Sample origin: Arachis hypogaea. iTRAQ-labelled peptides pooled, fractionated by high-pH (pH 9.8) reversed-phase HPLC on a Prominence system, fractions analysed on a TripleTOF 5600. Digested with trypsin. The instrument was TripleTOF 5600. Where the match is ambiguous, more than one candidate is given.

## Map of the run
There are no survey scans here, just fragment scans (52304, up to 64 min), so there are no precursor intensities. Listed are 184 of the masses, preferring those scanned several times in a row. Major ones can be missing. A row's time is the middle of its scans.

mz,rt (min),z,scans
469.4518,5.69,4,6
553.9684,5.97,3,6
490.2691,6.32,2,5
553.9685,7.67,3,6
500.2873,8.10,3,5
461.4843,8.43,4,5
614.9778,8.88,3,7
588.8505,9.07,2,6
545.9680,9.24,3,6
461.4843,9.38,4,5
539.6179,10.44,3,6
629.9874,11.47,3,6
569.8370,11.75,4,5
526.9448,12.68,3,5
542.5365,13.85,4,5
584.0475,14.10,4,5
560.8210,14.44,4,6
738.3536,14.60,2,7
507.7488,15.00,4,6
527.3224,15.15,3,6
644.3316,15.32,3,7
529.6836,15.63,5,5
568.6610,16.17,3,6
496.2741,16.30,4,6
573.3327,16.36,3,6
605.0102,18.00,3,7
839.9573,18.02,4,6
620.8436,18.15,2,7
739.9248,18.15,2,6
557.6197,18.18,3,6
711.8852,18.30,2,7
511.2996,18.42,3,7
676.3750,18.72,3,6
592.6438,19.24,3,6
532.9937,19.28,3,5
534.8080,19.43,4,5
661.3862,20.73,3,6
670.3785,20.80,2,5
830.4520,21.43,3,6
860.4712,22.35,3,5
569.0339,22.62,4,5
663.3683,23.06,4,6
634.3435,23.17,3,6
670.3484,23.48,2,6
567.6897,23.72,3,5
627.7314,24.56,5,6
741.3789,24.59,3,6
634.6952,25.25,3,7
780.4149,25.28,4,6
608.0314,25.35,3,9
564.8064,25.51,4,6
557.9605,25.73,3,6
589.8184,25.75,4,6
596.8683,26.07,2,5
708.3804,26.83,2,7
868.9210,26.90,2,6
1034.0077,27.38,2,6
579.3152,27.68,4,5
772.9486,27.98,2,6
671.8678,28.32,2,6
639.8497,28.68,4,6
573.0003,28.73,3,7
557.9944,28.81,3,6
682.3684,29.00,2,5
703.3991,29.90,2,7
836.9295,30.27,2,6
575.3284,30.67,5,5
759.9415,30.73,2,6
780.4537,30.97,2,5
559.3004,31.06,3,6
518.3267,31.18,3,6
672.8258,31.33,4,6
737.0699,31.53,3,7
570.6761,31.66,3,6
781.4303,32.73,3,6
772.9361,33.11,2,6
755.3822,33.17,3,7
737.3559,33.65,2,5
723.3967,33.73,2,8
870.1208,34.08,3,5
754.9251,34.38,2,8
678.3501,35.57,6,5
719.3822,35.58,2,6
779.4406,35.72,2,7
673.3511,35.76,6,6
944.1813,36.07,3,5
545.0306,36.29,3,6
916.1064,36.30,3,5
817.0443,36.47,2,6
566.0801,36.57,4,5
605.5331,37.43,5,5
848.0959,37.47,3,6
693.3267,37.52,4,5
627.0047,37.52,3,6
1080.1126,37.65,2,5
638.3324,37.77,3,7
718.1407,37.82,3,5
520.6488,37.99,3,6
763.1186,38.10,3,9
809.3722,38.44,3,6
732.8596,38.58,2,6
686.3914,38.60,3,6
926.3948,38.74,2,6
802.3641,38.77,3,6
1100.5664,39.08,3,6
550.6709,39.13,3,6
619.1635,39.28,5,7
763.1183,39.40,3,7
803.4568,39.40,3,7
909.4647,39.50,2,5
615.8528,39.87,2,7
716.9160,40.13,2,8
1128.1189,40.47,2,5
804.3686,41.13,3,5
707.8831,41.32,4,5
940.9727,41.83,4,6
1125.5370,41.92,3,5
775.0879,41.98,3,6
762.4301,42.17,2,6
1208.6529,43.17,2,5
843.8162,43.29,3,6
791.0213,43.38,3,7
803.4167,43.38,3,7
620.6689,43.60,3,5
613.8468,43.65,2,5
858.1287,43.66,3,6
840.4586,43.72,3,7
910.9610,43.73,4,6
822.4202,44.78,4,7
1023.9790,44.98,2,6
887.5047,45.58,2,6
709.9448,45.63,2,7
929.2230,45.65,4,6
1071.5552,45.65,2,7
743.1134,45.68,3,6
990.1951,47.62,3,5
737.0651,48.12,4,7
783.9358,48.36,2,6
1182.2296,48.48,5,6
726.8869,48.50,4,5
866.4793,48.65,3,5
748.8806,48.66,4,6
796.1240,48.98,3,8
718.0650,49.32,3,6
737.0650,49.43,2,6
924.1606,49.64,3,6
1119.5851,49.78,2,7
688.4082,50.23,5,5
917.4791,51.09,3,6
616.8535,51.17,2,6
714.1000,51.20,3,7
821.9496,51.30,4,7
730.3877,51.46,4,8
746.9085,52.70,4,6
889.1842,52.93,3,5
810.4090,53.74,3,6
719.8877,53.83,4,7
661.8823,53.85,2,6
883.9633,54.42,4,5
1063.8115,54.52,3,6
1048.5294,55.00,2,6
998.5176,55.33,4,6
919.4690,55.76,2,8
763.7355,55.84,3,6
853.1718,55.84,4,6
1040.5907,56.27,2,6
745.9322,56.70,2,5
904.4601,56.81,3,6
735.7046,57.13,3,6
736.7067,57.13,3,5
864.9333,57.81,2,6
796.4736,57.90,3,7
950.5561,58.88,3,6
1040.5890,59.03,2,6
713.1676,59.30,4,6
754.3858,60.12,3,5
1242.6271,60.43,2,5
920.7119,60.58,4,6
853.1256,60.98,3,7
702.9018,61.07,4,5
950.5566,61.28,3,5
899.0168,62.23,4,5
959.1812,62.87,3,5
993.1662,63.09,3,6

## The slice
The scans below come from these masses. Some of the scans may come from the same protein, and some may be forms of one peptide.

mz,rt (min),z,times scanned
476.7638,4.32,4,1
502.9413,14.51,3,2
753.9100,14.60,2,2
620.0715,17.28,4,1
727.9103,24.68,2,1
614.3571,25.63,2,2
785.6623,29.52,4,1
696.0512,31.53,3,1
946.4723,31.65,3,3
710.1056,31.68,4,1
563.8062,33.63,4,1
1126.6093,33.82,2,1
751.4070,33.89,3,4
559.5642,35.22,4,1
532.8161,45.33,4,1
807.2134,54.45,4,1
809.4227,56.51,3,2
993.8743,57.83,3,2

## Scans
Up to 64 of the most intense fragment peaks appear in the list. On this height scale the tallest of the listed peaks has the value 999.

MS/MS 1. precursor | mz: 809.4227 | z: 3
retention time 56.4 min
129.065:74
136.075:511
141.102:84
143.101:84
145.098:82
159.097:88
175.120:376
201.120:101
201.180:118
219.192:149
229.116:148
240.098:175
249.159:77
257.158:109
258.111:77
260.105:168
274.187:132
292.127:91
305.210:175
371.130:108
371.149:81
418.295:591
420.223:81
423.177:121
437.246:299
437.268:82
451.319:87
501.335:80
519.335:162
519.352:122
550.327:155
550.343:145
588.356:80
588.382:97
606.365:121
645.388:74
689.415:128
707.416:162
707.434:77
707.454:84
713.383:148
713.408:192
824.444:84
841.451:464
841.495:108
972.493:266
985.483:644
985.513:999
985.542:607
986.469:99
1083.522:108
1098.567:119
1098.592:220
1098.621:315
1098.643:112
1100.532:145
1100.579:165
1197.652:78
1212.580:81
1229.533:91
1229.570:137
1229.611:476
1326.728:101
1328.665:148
Putative peptide: [iTRAQ8plex]-LTSTYDLVEQMQYLYVR (99%)
Protein: C2 domain-containing protein (Ahy_A02g007528, A0A445ECN7)
Matched peaks: 985.513 -> b_6, 418.295 -> b_1, 136.075 -> immonium Y, 1229.611 -> y_9, 841.451 -> y_6, 175.120 -> y_1, 437.246 -> y_3, 972.493 -> y_7, 1098.592 -> b_7, 713.408 -> y_5, 305.210 -> tag ion, 260.105 -> QM internal, 707.416 -> b_4, 550.327 -> y_4, 1328.665 -> y_10, 229.116 -> DL internal, 274.187 -> y_2, 689.415 -> b_4-H2O, 519.352 -> b_2, 606.365 -> b_3, 257.158 -> y_2-NH3, 1083.522 -> y_8-NH3, 201.120 -> DL-CO internal, 1326.728 -> b_9, 292.127 -> QY internal, 824.444 -> y_6-NH3, 1212.580 -> y_9-NH3, 420.223 -> y_3-NH3, 501.335 -> b_2-H2O, 588.356 -> b_3-H2O, 1197.652 -> b_8

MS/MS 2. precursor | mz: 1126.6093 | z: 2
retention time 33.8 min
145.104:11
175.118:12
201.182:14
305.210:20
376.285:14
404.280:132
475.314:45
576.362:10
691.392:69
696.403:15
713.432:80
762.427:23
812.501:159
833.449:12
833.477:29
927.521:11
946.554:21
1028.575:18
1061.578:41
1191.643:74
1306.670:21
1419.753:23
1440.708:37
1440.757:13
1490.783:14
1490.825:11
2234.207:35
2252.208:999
Putative peptide: [iTRAQ8plex]-VATDAALDYTDVPISQIR (99%)
Protein: Acetyltransferase component of pyruvate dehydrogenase complex (Ahy_B09g095838, A0A444XGN0)
Matched peaks: 2252.208 -> precursor, 812.501 -> y_7, 404.280 -> b_1, 713.432 -> y_6, 1191.643 -> y_10, 691.392 -> b_4, 475.314 -> b_2, 1061.578 -> b_8, 1440.708 -> b_11, 833.477 -> b_6, 1419.753 -> y_12, 762.427 -> b_5, 946.554 -> b_7, 1306.670 -> y_11, 1028.575 -> y_9, 696.403 -> y_6-NH3, 376.285 -> a_1, 1490.783 -> y_13, 175.118 -> y_1, 927.521 -> y_8, 576.362 -> b_3

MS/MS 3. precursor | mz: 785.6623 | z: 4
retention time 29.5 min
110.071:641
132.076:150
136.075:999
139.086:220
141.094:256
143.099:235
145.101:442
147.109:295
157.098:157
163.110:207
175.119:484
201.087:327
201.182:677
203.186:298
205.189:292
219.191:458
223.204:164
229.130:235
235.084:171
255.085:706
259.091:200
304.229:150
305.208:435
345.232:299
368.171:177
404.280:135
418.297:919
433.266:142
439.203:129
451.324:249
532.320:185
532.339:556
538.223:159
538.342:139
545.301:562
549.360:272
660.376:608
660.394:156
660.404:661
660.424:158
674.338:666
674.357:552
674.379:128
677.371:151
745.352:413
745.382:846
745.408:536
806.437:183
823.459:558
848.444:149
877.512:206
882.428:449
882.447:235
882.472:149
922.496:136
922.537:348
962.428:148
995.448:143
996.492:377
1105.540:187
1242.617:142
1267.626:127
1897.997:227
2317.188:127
Putative peptide: [iTRAQ8plex]-LNQYVQGNK[iTRAQ8plex]EDFVNHAEAEVAR (99%)
Protein: J domain-containing protein (Ahy_B06g085851, A0A444YVX1)
Matched peaks: 136.075 -> immonium Y, 418.297 -> b_1, 745.382 -> y_7, 674.338 -> y_6, 110.071 -> immonium H, 545.301 -> y_5, 823.459 -> b_4, 532.339 -> b_2, 175.119 -> y_1, 996.492 -> y_9, 922.537 -> b_5, 882.447 -> y_8, 229.130 -> y_2-NH3, 1897.997 -> b_11, 806.437 -> b_4-NH3, 660.394 -> b_3, 677.371 -> K[iTRAQ8plex]ED internal, 1242.617 -> y_11, 2317.188 -> y_18

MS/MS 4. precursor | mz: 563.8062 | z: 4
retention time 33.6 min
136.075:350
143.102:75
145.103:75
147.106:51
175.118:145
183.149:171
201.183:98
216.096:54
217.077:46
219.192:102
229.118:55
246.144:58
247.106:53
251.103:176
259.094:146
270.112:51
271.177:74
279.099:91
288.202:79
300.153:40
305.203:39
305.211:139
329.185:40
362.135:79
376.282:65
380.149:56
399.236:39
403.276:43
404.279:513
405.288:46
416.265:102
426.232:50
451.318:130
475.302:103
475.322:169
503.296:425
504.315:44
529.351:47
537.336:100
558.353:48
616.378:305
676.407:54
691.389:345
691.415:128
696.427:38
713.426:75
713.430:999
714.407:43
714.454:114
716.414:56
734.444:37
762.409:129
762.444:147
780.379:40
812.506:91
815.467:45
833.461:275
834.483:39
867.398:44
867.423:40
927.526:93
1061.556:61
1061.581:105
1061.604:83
Same neutral mass as scan 2, at another charge and at about the same time. Recurring here: that scan's b_4, b_5, b_6, b_8, y_1, y_6, y_7 and y_8.
Putative peptide: [iTRAQ8plex]-VATDAALDYTDVPISQIR (99%)
Protein: Acetyltransferase component of pyruvate dehydrogenase complex (Ahy_B09g095838, A0A444XGN0)
Matched peaks: 713.430 -> y_6, 404.279 -> b_1, 503.296 -> y_4, 136.075 -> immonium Y, 691.389 -> b_4, 616.378 -> y_5, 833.461 -> b_6, 251.103 -> DY-CO internal, 475.322 -> b_2, 762.444 -> b_5, 175.118 -> y_1, 305.211 -> tag ion, 1061.581 -> b_8, 416.265 -> y_3, 927.526 -> y_8, 279.099 -> DY internal, 812.506 -> y_7, 288.202 -> y_2, 271.177 -> y_2-NH3, 376.282 -> a_1, 229.118 -> LD internal, 216.096 -> SQ internal, 426.232 -> PISQ internal, 558.353 -> b_3-H2O, 815.467 -> b_6-H2O, 329.185 -> ISQ internal, 300.153 -> ALD internal, 399.236 -> y_3-NH3

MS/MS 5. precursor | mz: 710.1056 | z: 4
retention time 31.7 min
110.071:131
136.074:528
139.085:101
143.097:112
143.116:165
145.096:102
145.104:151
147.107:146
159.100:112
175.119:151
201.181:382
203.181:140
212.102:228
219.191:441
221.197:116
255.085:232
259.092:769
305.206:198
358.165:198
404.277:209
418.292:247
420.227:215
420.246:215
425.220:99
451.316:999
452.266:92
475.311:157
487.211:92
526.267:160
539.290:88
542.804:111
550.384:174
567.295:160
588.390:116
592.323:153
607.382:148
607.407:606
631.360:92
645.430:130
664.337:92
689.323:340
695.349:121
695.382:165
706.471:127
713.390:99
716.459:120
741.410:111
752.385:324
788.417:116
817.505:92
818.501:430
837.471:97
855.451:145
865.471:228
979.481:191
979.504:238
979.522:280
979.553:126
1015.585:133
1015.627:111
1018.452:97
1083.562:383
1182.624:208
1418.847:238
Putative peptide: [iTRAQ8plex]-LGLGATANPNEVSQYDDVYTSYR (90%)
Protein: Calcium homeostasis endoplasmic reticulum protein (Ahy_B08g089546, A0A444XY72)
Matched peaks: 136.074 -> immonium Y, 689.323 -> y_5, 418.292 -> b_1, 526.267 -> y_4, 475.311 -> b_2, 175.119 -> y_1, 645.430 -> b_4, 716.459 -> b_5, 425.220 -> y_3, 1018.452 -> y_8, 817.505 -> b_6
Probable co-eluting peptide: [iTRAQ8plex]-DFQGLNPNSFDGNGNYSVGVK[iTRAQ8plex] [z=4] - 451.316 -> y_1, 550.384 -> y_2, 607.407 -> y_3, 706.471 -> y_4, 752.385 -> b_4, 865.471 -> b_5

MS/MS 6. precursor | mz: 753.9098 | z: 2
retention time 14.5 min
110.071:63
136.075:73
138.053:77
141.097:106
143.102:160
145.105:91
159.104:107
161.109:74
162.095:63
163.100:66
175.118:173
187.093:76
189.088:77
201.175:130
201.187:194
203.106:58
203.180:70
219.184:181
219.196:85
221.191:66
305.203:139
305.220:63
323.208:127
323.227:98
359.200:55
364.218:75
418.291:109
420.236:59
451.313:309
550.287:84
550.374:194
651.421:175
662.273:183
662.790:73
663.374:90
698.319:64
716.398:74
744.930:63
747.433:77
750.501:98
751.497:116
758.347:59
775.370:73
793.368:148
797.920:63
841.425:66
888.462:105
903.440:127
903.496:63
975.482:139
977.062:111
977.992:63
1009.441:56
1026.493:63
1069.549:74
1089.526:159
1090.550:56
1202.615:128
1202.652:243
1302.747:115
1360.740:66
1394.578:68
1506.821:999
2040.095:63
Putative peptide: [iTRAQ8plex]-LNSLQEASGGAR (90%)
Protein: Acetyltransferase component of pyruvate dehydrogenase complex (Ahy_B09g095838, A0A444XGN0)
Matched peaks: 1506.821 -> precursor, 175.118 -> y_1, 1089.526 -> y_11, 975.482 -> y_10, 418.291 -> b_1, 888.462 -> y_9, 775.370 -> y_8, 758.347 -> y_8-NH3

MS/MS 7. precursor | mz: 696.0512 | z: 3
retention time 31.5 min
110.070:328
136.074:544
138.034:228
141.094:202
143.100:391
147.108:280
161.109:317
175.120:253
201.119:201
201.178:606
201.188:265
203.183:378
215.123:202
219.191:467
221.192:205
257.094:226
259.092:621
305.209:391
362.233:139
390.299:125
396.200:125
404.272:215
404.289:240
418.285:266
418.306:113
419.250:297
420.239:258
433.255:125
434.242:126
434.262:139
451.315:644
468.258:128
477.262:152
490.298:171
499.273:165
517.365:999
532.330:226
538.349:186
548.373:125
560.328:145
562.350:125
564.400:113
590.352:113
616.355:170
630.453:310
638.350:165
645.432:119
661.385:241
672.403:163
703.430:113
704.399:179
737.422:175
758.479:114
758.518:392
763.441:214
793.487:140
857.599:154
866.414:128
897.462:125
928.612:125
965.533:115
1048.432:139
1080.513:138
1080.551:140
Putative peptide: unidentified

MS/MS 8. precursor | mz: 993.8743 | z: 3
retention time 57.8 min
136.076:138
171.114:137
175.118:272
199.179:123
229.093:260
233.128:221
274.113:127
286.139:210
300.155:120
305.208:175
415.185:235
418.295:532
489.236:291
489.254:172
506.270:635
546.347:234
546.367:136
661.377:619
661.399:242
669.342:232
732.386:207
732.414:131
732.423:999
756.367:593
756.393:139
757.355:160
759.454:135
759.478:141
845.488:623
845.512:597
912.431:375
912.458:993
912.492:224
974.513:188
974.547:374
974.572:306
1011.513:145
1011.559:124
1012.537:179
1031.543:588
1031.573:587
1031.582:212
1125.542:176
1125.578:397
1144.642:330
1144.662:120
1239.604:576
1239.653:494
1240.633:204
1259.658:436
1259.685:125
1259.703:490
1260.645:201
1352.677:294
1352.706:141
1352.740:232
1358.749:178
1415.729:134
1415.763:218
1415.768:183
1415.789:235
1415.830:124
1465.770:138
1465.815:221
Putative peptide: [iTRAQ8plex]-IQDAIEGLDVGVLINNVGVSYPYAR (99%)
Protein: Very-long-chain 3-oxoacyl-CoA reductase (Ahy_B10g101737, A0A444X096)
Matched peaks: 732.423 -> b_4, 912.458 -> y_8, 506.270 -> y_4, 661.377 -> b_3, 845.512 -> b_5, 756.367 -> y_6, 1031.573 -> b_7, 1239.604 -> y_11, 418.295 -> b_1, 1125.578 -> y_10, 974.547 -> b_6, 1144.642 -> b_8, 175.118 -> y_1, 229.093 -> NN internal, 415.185 -> EGLD internal, 546.347 -> b_2, 669.342 -> y_5, 286.139 -> GLD internal, 1415.768 -> b_11, 1358.749 -> b_10, 489.254 -> y_4-NH3, 1011.513 -> y_9, 1352.706 -> y_12, 1465.770 -> y_13, 136.076 -> immonium Y, 171.114 -> GL internal, 1259.685 -> b_9, 300.155 -> DAI internal

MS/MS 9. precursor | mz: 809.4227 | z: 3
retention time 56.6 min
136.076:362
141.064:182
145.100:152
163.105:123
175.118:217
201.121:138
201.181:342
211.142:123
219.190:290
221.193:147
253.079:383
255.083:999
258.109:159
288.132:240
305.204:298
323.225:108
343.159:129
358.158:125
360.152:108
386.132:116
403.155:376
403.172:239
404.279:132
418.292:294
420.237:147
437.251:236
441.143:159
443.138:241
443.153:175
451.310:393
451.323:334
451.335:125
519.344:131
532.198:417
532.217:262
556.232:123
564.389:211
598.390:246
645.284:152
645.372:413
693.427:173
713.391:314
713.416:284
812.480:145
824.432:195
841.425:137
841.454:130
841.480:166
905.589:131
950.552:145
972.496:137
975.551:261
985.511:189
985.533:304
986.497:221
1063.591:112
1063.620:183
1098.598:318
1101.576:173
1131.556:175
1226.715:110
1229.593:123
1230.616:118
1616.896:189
Same precursor as scan 1 and at about the same time. The peaks in common include that scan's b_6, b_7, y_1, y_3, y_5, y_6, y_7 and y_9.
Putative peptide: [iTRAQ8plex]-LTSTYDLVEQMQYLYVR (99%)
Protein: C2 domain-containing protein (Ahy_A02g007528, A0A445ECN7)
Matched peaks: 136.076 -> immonium Y, 1098.598 -> b_7, 713.391 -> y_5, 418.292 -> b_1, 437.251 -> y_3, 175.118 -> y_1, 824.432 -> y_6-NH3, 985.511 -> b_6, 972.496 -> y_7, 519.344 -> b_2, 841.454 -> y_6, 1229.593 -> y_9

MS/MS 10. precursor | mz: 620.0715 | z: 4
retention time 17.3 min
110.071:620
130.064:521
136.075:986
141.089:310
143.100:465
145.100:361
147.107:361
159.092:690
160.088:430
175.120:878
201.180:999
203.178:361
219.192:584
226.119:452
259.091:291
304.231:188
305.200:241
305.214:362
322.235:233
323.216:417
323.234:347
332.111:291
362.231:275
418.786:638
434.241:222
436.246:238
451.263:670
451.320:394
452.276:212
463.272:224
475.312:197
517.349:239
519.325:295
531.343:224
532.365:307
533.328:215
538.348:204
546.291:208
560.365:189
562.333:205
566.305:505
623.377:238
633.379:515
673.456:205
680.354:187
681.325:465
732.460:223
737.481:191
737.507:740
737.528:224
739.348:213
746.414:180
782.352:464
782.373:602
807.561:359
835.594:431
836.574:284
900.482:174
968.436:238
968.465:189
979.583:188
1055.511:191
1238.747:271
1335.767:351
Putative peptide: [iTRAQ8plex]-K[iTRAQ8plex]VPQC[Carbamidomethyl]NSSWTDDYIR (99%)
Protein: Acetyltransferase component of pyruvate dehydrogenase complex (Ahy_B09g095838, A0A444XGN0)
Matched peaks: 136.075 -> immonium Y, 175.120 -> y_1, 737.507 -> b_1, 159.092 -> immonium W, 451.263 -> y_3, 418.786 -> b_2++, 782.373 -> y_6, 681.325 -> y_5, 1335.767 -> b_6, 836.574 -> b_2, 968.436 -> y_7, 531.343 -> b_4++, 434.241 -> y_3-NH3, 746.414 -> b_8-H2O++

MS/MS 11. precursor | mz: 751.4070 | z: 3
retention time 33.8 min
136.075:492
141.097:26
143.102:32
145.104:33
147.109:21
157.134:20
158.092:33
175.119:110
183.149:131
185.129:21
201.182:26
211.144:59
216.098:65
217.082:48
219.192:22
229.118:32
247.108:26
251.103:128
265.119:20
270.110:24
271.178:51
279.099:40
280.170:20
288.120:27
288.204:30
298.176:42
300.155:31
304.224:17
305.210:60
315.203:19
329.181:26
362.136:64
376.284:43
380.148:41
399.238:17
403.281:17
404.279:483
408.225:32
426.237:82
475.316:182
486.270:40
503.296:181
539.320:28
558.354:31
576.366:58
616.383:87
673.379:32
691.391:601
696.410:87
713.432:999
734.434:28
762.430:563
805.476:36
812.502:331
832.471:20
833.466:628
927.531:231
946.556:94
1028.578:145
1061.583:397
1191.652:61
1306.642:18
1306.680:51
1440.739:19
The same neutral mass as scan 4, in a different charge state and at about the same time. The peaks in common include that scan's b_8, y_1, y_2, y_4, y_5, y_6, y_7 and y_8.
Putative peptide: [iTRAQ8plex]-VATDAALDYTDVPISQIR (99%)
Protein: Acetyltransferase component of pyruvate dehydrogenase complex (Ahy_B09g095838, A0A444XGN0)
Matched peaks: 713.432 -> y_6, 833.466 -> b_6, 691.391 -> b_4, 762.430 -> b_5, 136.075 -> immonium Y, 404.279 -> b_1, 1061.583 -> b_8, 812.502 -> y_7, 927.531 -> y_8, 475.316 -> b_2, 503.296 -> y_4, 1028.578 -> y_9, 183.149 -> PI-CO internal, 251.103 -> DY-CO internal, 175.119 -> y_1, 946.556 -> b_7, 616.383 -> y_5, 696.410 -> y_6-NH3, 426.237 -> PISQ internal, 216.098 -> SQ internal, 362.136 -> DYT-H2O internal, 1191.652 -> y_10, 211.144 -> PI internal, 576.366 -> b_3, 1306.680 -> y_11, 271.178 -> y_2-NH3, 217.082 -> TD internal, 376.284 -> a_1, 298.176 -> PIS internal, 380.148 -> DYT internal, 486.270 -> y_4-NH3, 279.099 -> DY internal, 805.476 -> a_6, 158.092 -> y_1-NH3, 229.118 -> LD internal, 673.379 -> b_4-H2O, 300.155 -> ALD internal, 558.354 -> b_3-H2O, 288.204 -> y_2, 539.320 -> PISQI internal, 734.434 -> a_5, 288.120 -> ATD internal, 329.181 -> ISQ internal, 247.108 -> YT-H2O internal, 270.110 -> ATD-H2O internal, 185.129 -> AL internal, 157.134 -> AL-CO internal, 265.119 -> YT internal, 1440.739 -> b_11, 399.238 -> y_3-NH3

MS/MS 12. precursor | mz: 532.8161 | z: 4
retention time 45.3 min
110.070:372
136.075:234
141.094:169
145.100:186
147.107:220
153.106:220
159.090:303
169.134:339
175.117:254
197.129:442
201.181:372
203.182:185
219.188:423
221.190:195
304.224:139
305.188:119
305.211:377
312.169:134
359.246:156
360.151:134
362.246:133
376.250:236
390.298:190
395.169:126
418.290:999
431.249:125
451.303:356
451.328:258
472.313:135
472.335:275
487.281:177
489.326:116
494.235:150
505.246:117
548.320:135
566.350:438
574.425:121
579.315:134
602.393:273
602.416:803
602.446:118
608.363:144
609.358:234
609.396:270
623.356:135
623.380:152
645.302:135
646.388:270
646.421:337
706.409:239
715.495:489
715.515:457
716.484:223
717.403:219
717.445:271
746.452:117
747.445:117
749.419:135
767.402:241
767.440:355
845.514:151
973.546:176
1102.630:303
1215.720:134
Putative peptide: [iTRAQ8plex]-IDIAPVIEGAVHHIALR (99%)
Protein: Actin-related protein 7 (Ahy_A03g015947, A0A445E1N6)
Matched peaks: 418.290 -> b_1, 110.070 -> immonium H, 1102.630 -> y_10, 717.445 -> b_4, 175.117 -> y_1, 706.409 -> y_13++, 390.298 -> a_1, 487.281 -> y_9++, 359.246 -> y_3, 845.514 -> y_7, 608.363 -> y_11++, 1215.720 -> y_11, 746.452 -> y_6

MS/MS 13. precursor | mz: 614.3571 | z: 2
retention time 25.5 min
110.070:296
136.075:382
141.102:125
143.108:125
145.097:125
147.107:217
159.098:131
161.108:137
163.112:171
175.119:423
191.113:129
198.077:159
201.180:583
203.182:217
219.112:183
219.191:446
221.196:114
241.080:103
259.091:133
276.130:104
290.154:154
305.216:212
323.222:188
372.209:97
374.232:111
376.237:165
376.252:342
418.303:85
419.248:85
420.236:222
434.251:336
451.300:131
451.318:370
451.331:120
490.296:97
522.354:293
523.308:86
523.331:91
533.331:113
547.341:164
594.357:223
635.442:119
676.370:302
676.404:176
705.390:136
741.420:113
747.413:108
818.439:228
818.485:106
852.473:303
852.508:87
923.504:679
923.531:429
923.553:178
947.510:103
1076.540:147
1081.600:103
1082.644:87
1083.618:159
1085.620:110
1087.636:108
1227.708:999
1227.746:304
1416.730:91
Putative peptide: [iTRAQ8plex]-AFAFQLAR (90%)
Protein: Very-long-chain 3-oxoacyl-CoA reductase (Ahy_B10g101737, A0A444X096)
Matched peaks: 1227.708 -> precursor, 175.119 -> y_1, 376.252 -> b_1, 852.473 -> y_7, 594.357 -> b_3, 705.390 -> y_6, 741.420 -> b_4, 523.308 -> b_2

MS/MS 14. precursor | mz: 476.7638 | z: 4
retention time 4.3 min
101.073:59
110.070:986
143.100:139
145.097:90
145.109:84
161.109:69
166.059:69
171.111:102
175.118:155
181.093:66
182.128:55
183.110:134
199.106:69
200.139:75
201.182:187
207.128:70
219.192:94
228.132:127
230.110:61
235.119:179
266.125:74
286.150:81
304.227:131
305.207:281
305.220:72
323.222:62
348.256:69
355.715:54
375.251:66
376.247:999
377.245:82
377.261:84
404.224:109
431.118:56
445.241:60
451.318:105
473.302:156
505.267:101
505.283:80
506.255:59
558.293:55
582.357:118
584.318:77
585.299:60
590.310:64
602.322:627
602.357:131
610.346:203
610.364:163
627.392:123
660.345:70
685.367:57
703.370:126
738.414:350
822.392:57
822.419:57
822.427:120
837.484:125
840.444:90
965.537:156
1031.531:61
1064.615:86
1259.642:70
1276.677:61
Putative peptide: [iTRAQ8plex]-APHQVQVHTPTTQR (99%)
Protein: Oleosin Ara h 14.0101 (Q9AXI1) (or a close relative)
Matched peaks: 376.247 -> b_1, 110.070 -> immonium H, 602.322 -> y_5, 738.414 -> b_4, 235.119 -> PH internal, 610.364 -> b_3, 965.537 -> b_6, 473.302 -> b_2, 175.118 -> y_1, 228.132 -> QV internal, 703.370 -> y_6, 837.484 -> b_5, 582.357 -> a_3, 404.224 -> y_3, 171.111 -> TP-CO internal, 505.267 -> y_4, 840.444 -> y_7, 1064.615 -> b_7, 286.150 -> y_2-NH3, 584.318 -> y_5-H2O, 200.139 -> QV-CO internal, 266.125 -> HQ internal, 348.256 -> a_1, 199.106 -> TP internal, 1276.677 -> y_11-H2O, 230.110 -> TQ internal, 585.299 -> y_5-NH3, 685.367 -> y_6-H2O, 822.419 -> y_7-H2O

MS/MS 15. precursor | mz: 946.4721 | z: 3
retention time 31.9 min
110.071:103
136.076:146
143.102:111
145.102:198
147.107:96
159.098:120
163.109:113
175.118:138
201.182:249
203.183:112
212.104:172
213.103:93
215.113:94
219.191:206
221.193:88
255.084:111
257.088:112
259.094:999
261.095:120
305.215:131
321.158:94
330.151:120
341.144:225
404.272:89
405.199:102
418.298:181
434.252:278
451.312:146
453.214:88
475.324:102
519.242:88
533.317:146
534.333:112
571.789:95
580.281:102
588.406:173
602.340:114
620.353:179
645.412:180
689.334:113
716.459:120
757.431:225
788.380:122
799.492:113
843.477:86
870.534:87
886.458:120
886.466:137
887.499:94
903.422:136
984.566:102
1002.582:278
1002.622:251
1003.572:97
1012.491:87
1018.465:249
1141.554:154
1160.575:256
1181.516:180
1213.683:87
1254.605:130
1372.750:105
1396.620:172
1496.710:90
Same neutral mass as scan 5, at another charge and at about the same time. Shared peaks include scan 5's b_1, b_2, b_5, y_1, y_5 and y_8.
Putative peptide: [iTRAQ8plex]-LGLGATANPNEVSQYDDVYTSYR (99%)
Protein: Calcium homeostasis endoplasmic reticulum protein (Ahy_B08g089546, A0A444XY72)
Matched peaks: 1002.582 -> b_8, 1018.465 -> y_8, 341.144 -> PNE internal, 418.298 -> b_1, 1181.516 -> y_9, 645.412 -> b_4, 588.406 -> b_3, 1396.620 -> y_11, 136.076 -> immonium Y, 175.118 -> y_1, 903.422 -> y_7, 305.215 -> tag ion, 788.380 -> y_6, 716.459 -> b_5, 689.334 -> y_5, 799.492 -> b_6-H2O, 475.324 -> b_2, 984.566 -> b_8-H2O, 321.158 -> y_2-NH3, 870.534 -> b_7-H2O, 1213.683 -> b_10

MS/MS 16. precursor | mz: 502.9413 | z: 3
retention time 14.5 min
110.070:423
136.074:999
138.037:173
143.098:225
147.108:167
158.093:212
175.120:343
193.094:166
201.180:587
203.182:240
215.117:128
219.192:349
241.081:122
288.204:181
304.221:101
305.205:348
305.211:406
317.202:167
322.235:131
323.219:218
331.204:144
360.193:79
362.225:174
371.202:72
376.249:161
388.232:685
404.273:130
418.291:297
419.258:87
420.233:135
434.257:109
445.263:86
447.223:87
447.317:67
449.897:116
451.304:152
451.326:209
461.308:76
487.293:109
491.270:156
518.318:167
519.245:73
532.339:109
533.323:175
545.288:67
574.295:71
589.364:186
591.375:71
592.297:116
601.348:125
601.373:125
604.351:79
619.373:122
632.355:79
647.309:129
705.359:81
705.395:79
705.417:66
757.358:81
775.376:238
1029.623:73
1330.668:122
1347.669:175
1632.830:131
The same neutral mass as scan 6, in a different charge state and at about the same time. Recurring here: that scan's b_1, y_1 and y_8.
Putative peptide: [iTRAQ8plex]-LNSLQEASGGAR (99%)
Protein: Acetyltransferase component of pyruvate dehydrogenase complex (Ahy_B09g095838, A0A444XGN0)
Matched peaks: 305.211 -> tag ion, 175.120 -> y_1, 418.291 -> b_1, 775.376 -> y_8, 158.093 -> y_1-NH3, 647.309 -> y_7, 215.117 -> y_5-H2O++, 601.373 -> b_3-H2O, 619.373 -> b_3, 532.339 -> b_2, 447.223 -> y_5, 757.358 -> y_8-H2O, 360.193 -> y_4, 591.375 -> a_3

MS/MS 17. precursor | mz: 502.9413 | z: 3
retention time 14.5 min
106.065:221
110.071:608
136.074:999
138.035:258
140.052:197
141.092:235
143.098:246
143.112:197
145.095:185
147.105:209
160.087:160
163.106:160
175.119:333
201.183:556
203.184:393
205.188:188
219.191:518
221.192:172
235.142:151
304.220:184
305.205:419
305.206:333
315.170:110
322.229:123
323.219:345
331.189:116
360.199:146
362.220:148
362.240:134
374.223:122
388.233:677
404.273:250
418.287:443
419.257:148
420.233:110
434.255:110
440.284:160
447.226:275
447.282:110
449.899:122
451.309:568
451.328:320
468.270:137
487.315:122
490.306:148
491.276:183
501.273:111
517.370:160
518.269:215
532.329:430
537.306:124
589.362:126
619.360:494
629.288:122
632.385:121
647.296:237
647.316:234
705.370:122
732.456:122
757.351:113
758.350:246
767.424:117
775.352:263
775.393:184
The same precursor as scan 16 and at about the same time. Shared peaks include that scan's y_1, y_4, y_5 and y_7.
Putative peptide: [iTRAQ8plex]-LNSLQEASGGAR (90%)
Protein: Acetyltransferase component of pyruvate dehydrogenase complex (Ahy_B09g095838, A0A444XGN0)
Matched peaks: 175.119 -> y_1, 447.226 -> y_5, 758.350 -> y_8-NH3, 647.316 -> y_7, 518.269 -> y_6, 360.199 -> y_4, 732.456 -> b_4, 757.351 -> y_8-H2O

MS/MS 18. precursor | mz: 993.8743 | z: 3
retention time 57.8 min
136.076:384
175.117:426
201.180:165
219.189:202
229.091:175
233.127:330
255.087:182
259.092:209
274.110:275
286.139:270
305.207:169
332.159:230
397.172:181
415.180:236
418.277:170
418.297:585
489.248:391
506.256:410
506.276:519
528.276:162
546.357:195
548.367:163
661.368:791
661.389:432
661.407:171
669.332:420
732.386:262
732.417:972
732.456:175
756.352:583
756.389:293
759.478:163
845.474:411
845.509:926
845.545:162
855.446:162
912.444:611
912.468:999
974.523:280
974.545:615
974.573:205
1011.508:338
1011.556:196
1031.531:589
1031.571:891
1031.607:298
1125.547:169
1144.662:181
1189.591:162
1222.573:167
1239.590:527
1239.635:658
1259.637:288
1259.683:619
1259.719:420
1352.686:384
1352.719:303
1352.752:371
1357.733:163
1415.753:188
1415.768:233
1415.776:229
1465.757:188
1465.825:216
The same precursor as scan 8 and at about the same time. The peaks in common include that scan's y_4, y_5, y_6, y_8, y_9, y_11, y_12 and y_13.
Putative peptide: [iTRAQ8plex]-IQDAIEGLDVGVLINNVGVSYPYAR (99%)
Protein: Very-long-chain 3-oxoacyl-CoA reductase (Ahy_B10g101737, A0A444X096)
Matched peaks: 912.468 -> y_8, 732.417 -> b_4, 845.509 -> b_5, 1031.571 -> b_7, 1259.683 -> b_9, 974.545 -> b_6, 418.297 -> b_1, 756.352 -> y_6, 1239.590 -> y_11, 506.276 -> y_4, 661.389 -> b_3, 175.117 -> y_1, 669.332 -> y_5, 489.248 -> y_4-NH3, 1352.686 -> y_12, 136.076 -> immonium Y, 1011.508 -> y_9, 286.139 -> GLD internal, 415.180 -> EGLD internal, 1415.768 -> b_11, 332.159 -> PYA internal, 546.357 -> b_2, 1465.757 -> y_13, 1144.662 -> b_8, 1125.547 -> y_10, 1222.573 -> y_11-NH3, 855.446 -> y_7

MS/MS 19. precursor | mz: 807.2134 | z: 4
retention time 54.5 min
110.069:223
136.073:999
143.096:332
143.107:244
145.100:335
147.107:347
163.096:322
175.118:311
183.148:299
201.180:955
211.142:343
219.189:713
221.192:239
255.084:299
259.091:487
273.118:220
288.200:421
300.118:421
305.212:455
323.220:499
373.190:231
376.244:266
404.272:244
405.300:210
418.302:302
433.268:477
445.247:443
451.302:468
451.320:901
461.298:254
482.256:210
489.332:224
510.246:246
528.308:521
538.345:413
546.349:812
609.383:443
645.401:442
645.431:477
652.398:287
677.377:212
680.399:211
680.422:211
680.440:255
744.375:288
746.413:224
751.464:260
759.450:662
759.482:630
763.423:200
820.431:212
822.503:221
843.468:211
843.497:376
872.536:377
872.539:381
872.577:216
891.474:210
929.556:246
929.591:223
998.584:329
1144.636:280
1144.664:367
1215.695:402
Putative peptide: [iTRAQ8plex]-GAIVNIGSGAAIVIPSDPLYAVYAASK[iTRAQ8plex] (99%)
Protein: Very-long-chain 3-oxoacyl-CoA reductase (Ahy_B10g101737, A0A444X096)
Matched peaks: 136.073 -> immonium Y, 451.320 -> y_1, 546.349 -> b_3, 759.482 -> b_5, 433.268 -> b_2, 645.431 -> b_4, 305.212 -> tag ion, 609.383 -> y_3, 300.118 -> PSD internal, 538.345 -> y_2, 1215.695 -> b_11, 872.539 -> b_6, 843.497 -> y_5, 1144.664 -> b_10, 998.584 -> b_8-H2O, 929.556 -> b_7, 273.118 -> GSGA internal, 680.422 -> y_4, 843.468 -> y_13++, 891.474 -> y_14-NH3++

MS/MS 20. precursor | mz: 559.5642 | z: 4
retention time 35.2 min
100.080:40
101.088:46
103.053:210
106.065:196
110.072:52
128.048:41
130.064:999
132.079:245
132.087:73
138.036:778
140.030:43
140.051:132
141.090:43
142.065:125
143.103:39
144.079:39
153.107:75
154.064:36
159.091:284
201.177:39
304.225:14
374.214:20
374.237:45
Putative peptide: no reliable match

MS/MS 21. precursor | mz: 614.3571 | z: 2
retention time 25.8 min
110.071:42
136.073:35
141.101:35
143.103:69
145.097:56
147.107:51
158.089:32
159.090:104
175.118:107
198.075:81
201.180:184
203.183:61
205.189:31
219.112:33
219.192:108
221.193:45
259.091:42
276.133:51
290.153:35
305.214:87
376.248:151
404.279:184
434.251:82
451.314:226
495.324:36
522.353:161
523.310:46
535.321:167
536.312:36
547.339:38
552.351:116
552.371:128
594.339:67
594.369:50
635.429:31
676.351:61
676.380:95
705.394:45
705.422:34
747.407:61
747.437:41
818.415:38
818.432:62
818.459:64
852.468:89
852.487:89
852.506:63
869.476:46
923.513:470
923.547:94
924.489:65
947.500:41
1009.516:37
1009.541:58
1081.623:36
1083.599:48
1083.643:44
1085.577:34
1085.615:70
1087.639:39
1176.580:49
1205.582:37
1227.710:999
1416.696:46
The same precursor as scan 13 and at about the same time. The peaks in common include scan 13's b_1, b_2, y_1, y_6 and y_7.
Putative peptide: [iTRAQ8plex]-AFAFQLAR (90%)
Protein: Very-long-chain 3-oxoacyl-CoA reductase (Ahy_B10g101737, A0A444X096)
Matched peaks: 1227.710 -> precursor, 376.248 -> b_1, 175.118 -> y_1, 852.468 -> y_7, 523.310 -> b_2, 869.476 -> b_5, 705.394 -> y_6, 495.324 -> a_2, 158.089 -> y_1-NH3

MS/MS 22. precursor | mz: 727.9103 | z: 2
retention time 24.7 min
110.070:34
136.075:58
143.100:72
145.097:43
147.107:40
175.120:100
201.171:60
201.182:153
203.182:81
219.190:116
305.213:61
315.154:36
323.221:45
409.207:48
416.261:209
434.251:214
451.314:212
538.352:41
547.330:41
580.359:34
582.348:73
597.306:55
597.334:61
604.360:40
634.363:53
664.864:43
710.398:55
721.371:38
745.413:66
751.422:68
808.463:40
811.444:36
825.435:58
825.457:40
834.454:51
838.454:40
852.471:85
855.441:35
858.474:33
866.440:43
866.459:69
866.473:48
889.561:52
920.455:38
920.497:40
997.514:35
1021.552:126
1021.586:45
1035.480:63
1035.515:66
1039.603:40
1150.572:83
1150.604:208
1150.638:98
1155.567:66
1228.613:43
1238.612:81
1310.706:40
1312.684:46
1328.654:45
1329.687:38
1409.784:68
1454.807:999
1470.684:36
Putative peptide: [iTRAQ8plex]-EYITLDQLR (99%)
Protein: E3 UFM1-protein ligase 1 homolog (Ahy_B03g068445, A0A445A9Q6)
Matched peaks: 1454.807 -> precursor, 434.251 -> b_1, 416.261 -> y_3, 1021.552 -> y_8, 175.120 -> y_1, 1150.572 -> b_7-NH3, 745.413 -> y_6, 305.213 -> tag ion, 136.075 -> immonium Y, 710.398 -> b_3, 811.444 -> b_4

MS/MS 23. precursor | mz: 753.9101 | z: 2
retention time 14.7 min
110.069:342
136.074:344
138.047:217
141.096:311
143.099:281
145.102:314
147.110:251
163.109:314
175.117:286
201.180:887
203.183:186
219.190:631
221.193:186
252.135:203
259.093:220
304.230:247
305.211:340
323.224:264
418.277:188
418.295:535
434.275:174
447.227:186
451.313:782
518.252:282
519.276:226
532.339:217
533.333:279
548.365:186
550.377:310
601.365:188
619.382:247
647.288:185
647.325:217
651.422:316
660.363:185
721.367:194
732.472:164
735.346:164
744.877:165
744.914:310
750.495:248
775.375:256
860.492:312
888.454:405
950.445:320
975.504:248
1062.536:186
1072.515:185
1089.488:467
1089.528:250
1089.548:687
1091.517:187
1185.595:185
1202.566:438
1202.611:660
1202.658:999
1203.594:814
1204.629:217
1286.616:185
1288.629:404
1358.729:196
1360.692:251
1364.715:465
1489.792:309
The same precursor as scan 6 and at about the same time. Shared peaks include scan 6's b_1, y_1, y_8, y_9 and y_11.
Putative peptide: [iTRAQ8plex]-LNSLQEASGGAR (99%)
Protein: Acetyltransferase component of pyruvate dehydrogenase complex (Ahy_B09g095838, A0A444XGN0)
Matched peaks: 418.295 -> b_1, 888.454 -> y_9, 305.211 -> tag ion, 744.914 -> precursor-H2O++, 175.117 -> y_1, 775.375 -> y_8, 1089.528 -> y_11, 975.504 -> y_10, 619.382 -> b_3, 532.339 -> b_2, 1204.629 -> b_9, 601.365 -> b_3-H2O, 447.227 -> y_5, 1072.515 -> y_11-NH3

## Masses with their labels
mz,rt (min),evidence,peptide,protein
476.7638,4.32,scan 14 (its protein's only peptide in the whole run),[iTRAQ8plex]-APHQVQVHTPTTQR,Oleosin Ara h 14.0101 (Q9AXI1) (or a close relative) (rests on one peptide)
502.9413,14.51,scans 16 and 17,[iTRAQ8plex]-LNSLQEASGGAR,Acetyltransferase component of pyruvate dehydrogenase complex (A0A444XGN0)
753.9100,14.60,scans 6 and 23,[iTRAQ8plex]-LNSLQEASGGAR,Acetyltransferase component of pyruvate dehydrogenase complex (A0A444XGN0)
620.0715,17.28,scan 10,[iTRAQ8plex]-K[iTRAQ8plex]VPQC[Carbamidomethyl]NSSWTDDYIR,Acetyltransferase component of pyruvate dehydrogenase complex (A0A444XGN0)
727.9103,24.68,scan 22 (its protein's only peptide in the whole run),[iTRAQ8plex]-EYITLDQLR,E3 UFM1-protein ligase 1 homolog (A0A445A9Q6) (rests on one peptide)
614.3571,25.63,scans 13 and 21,[iTRAQ8plex]-AFAFQLAR,Very-long-chain 3-oxoacyl-CoA reductase (A0A444X096)
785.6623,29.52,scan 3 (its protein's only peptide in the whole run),[iTRAQ8plex]-LNQYVQGNK[iTRAQ8plex]EDFVNHAEAEVAR,J domain-containing protein (A0A444YVX1) (rests on one peptide)
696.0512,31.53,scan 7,unassigned,-
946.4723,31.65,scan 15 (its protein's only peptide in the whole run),[iTRAQ8plex]-LGLGATANPNEVSQYDDVYTSYR,Calcium homeostasis endoplasmic reticulum protein (A0A444XY72) (rests on one peptide)
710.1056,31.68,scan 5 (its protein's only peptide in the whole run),[iTRAQ8plex]-LGLGATANPNEVSQYDDVYTSYR,Calcium homeostasis endoplasmic reticulum protein (A0A444XY72) (rests on one peptide)
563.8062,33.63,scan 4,[iTRAQ8plex]-VATDAALDYTDVPISQIR,Acetyltransferase component of pyruvate dehydrogenase complex (A0A444XGN0)
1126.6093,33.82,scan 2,[iTRAQ8plex]-VATDAALDYTDVPISQIR,Acetyltransferase component of pyruvate dehydrogenase complex (A0A444XGN0)
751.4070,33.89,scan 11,[iTRAQ8plex]-VATDAALDYTDVPISQIR,Acetyltransferase component of pyruvate dehydrogenase complex (A0A444XGN0)
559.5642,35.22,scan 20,unassigned,-
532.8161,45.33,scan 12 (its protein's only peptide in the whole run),[iTRAQ8plex]-IDIAPVIEGAVHHIALR,Actin-related protein 7 (A0A445E1N6) (rests on one peptide)
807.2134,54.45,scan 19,[iTRAQ8plex]-GAIVNIGSGAAIVIPSDPLYAVYAASK[iTRAQ8plex],Very-long-chain 3-oxoacyl-CoA reductase (A0A444X096)
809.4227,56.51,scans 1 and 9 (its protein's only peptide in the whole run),[iTRAQ8plex]-LTSTYDLVEQMQYLYVR,C2 domain-containing protein (A0A445ECN7) (rests on one peptide)
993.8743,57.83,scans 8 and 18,[iTRAQ8plex]-IQDAIEGLDVGVLINNVGVSYPYAR,Very-long-chain 3-oxoacyl-CoA reductase (A0A444X096)

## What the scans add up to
- Scans 2, 4, 6, 10, 11, 16, 17 and 23: 3 peptides of Acetyltransferase component of pyruvate dehydrogenase complex (Ahy_B09g095838, A0A444XGN0). These scans cover residues 305-322, 357-368 and 385-399 of its 543 residues.
- Scans 8, 13, 18, 19 and 21: 3 peptides of Very-long-chain 3-oxoacyl-CoA reductase (Ahy_B10g101737, A0A444X096). These scans cover residues 68-75, 124-148 and 186-212 of its 321 residues.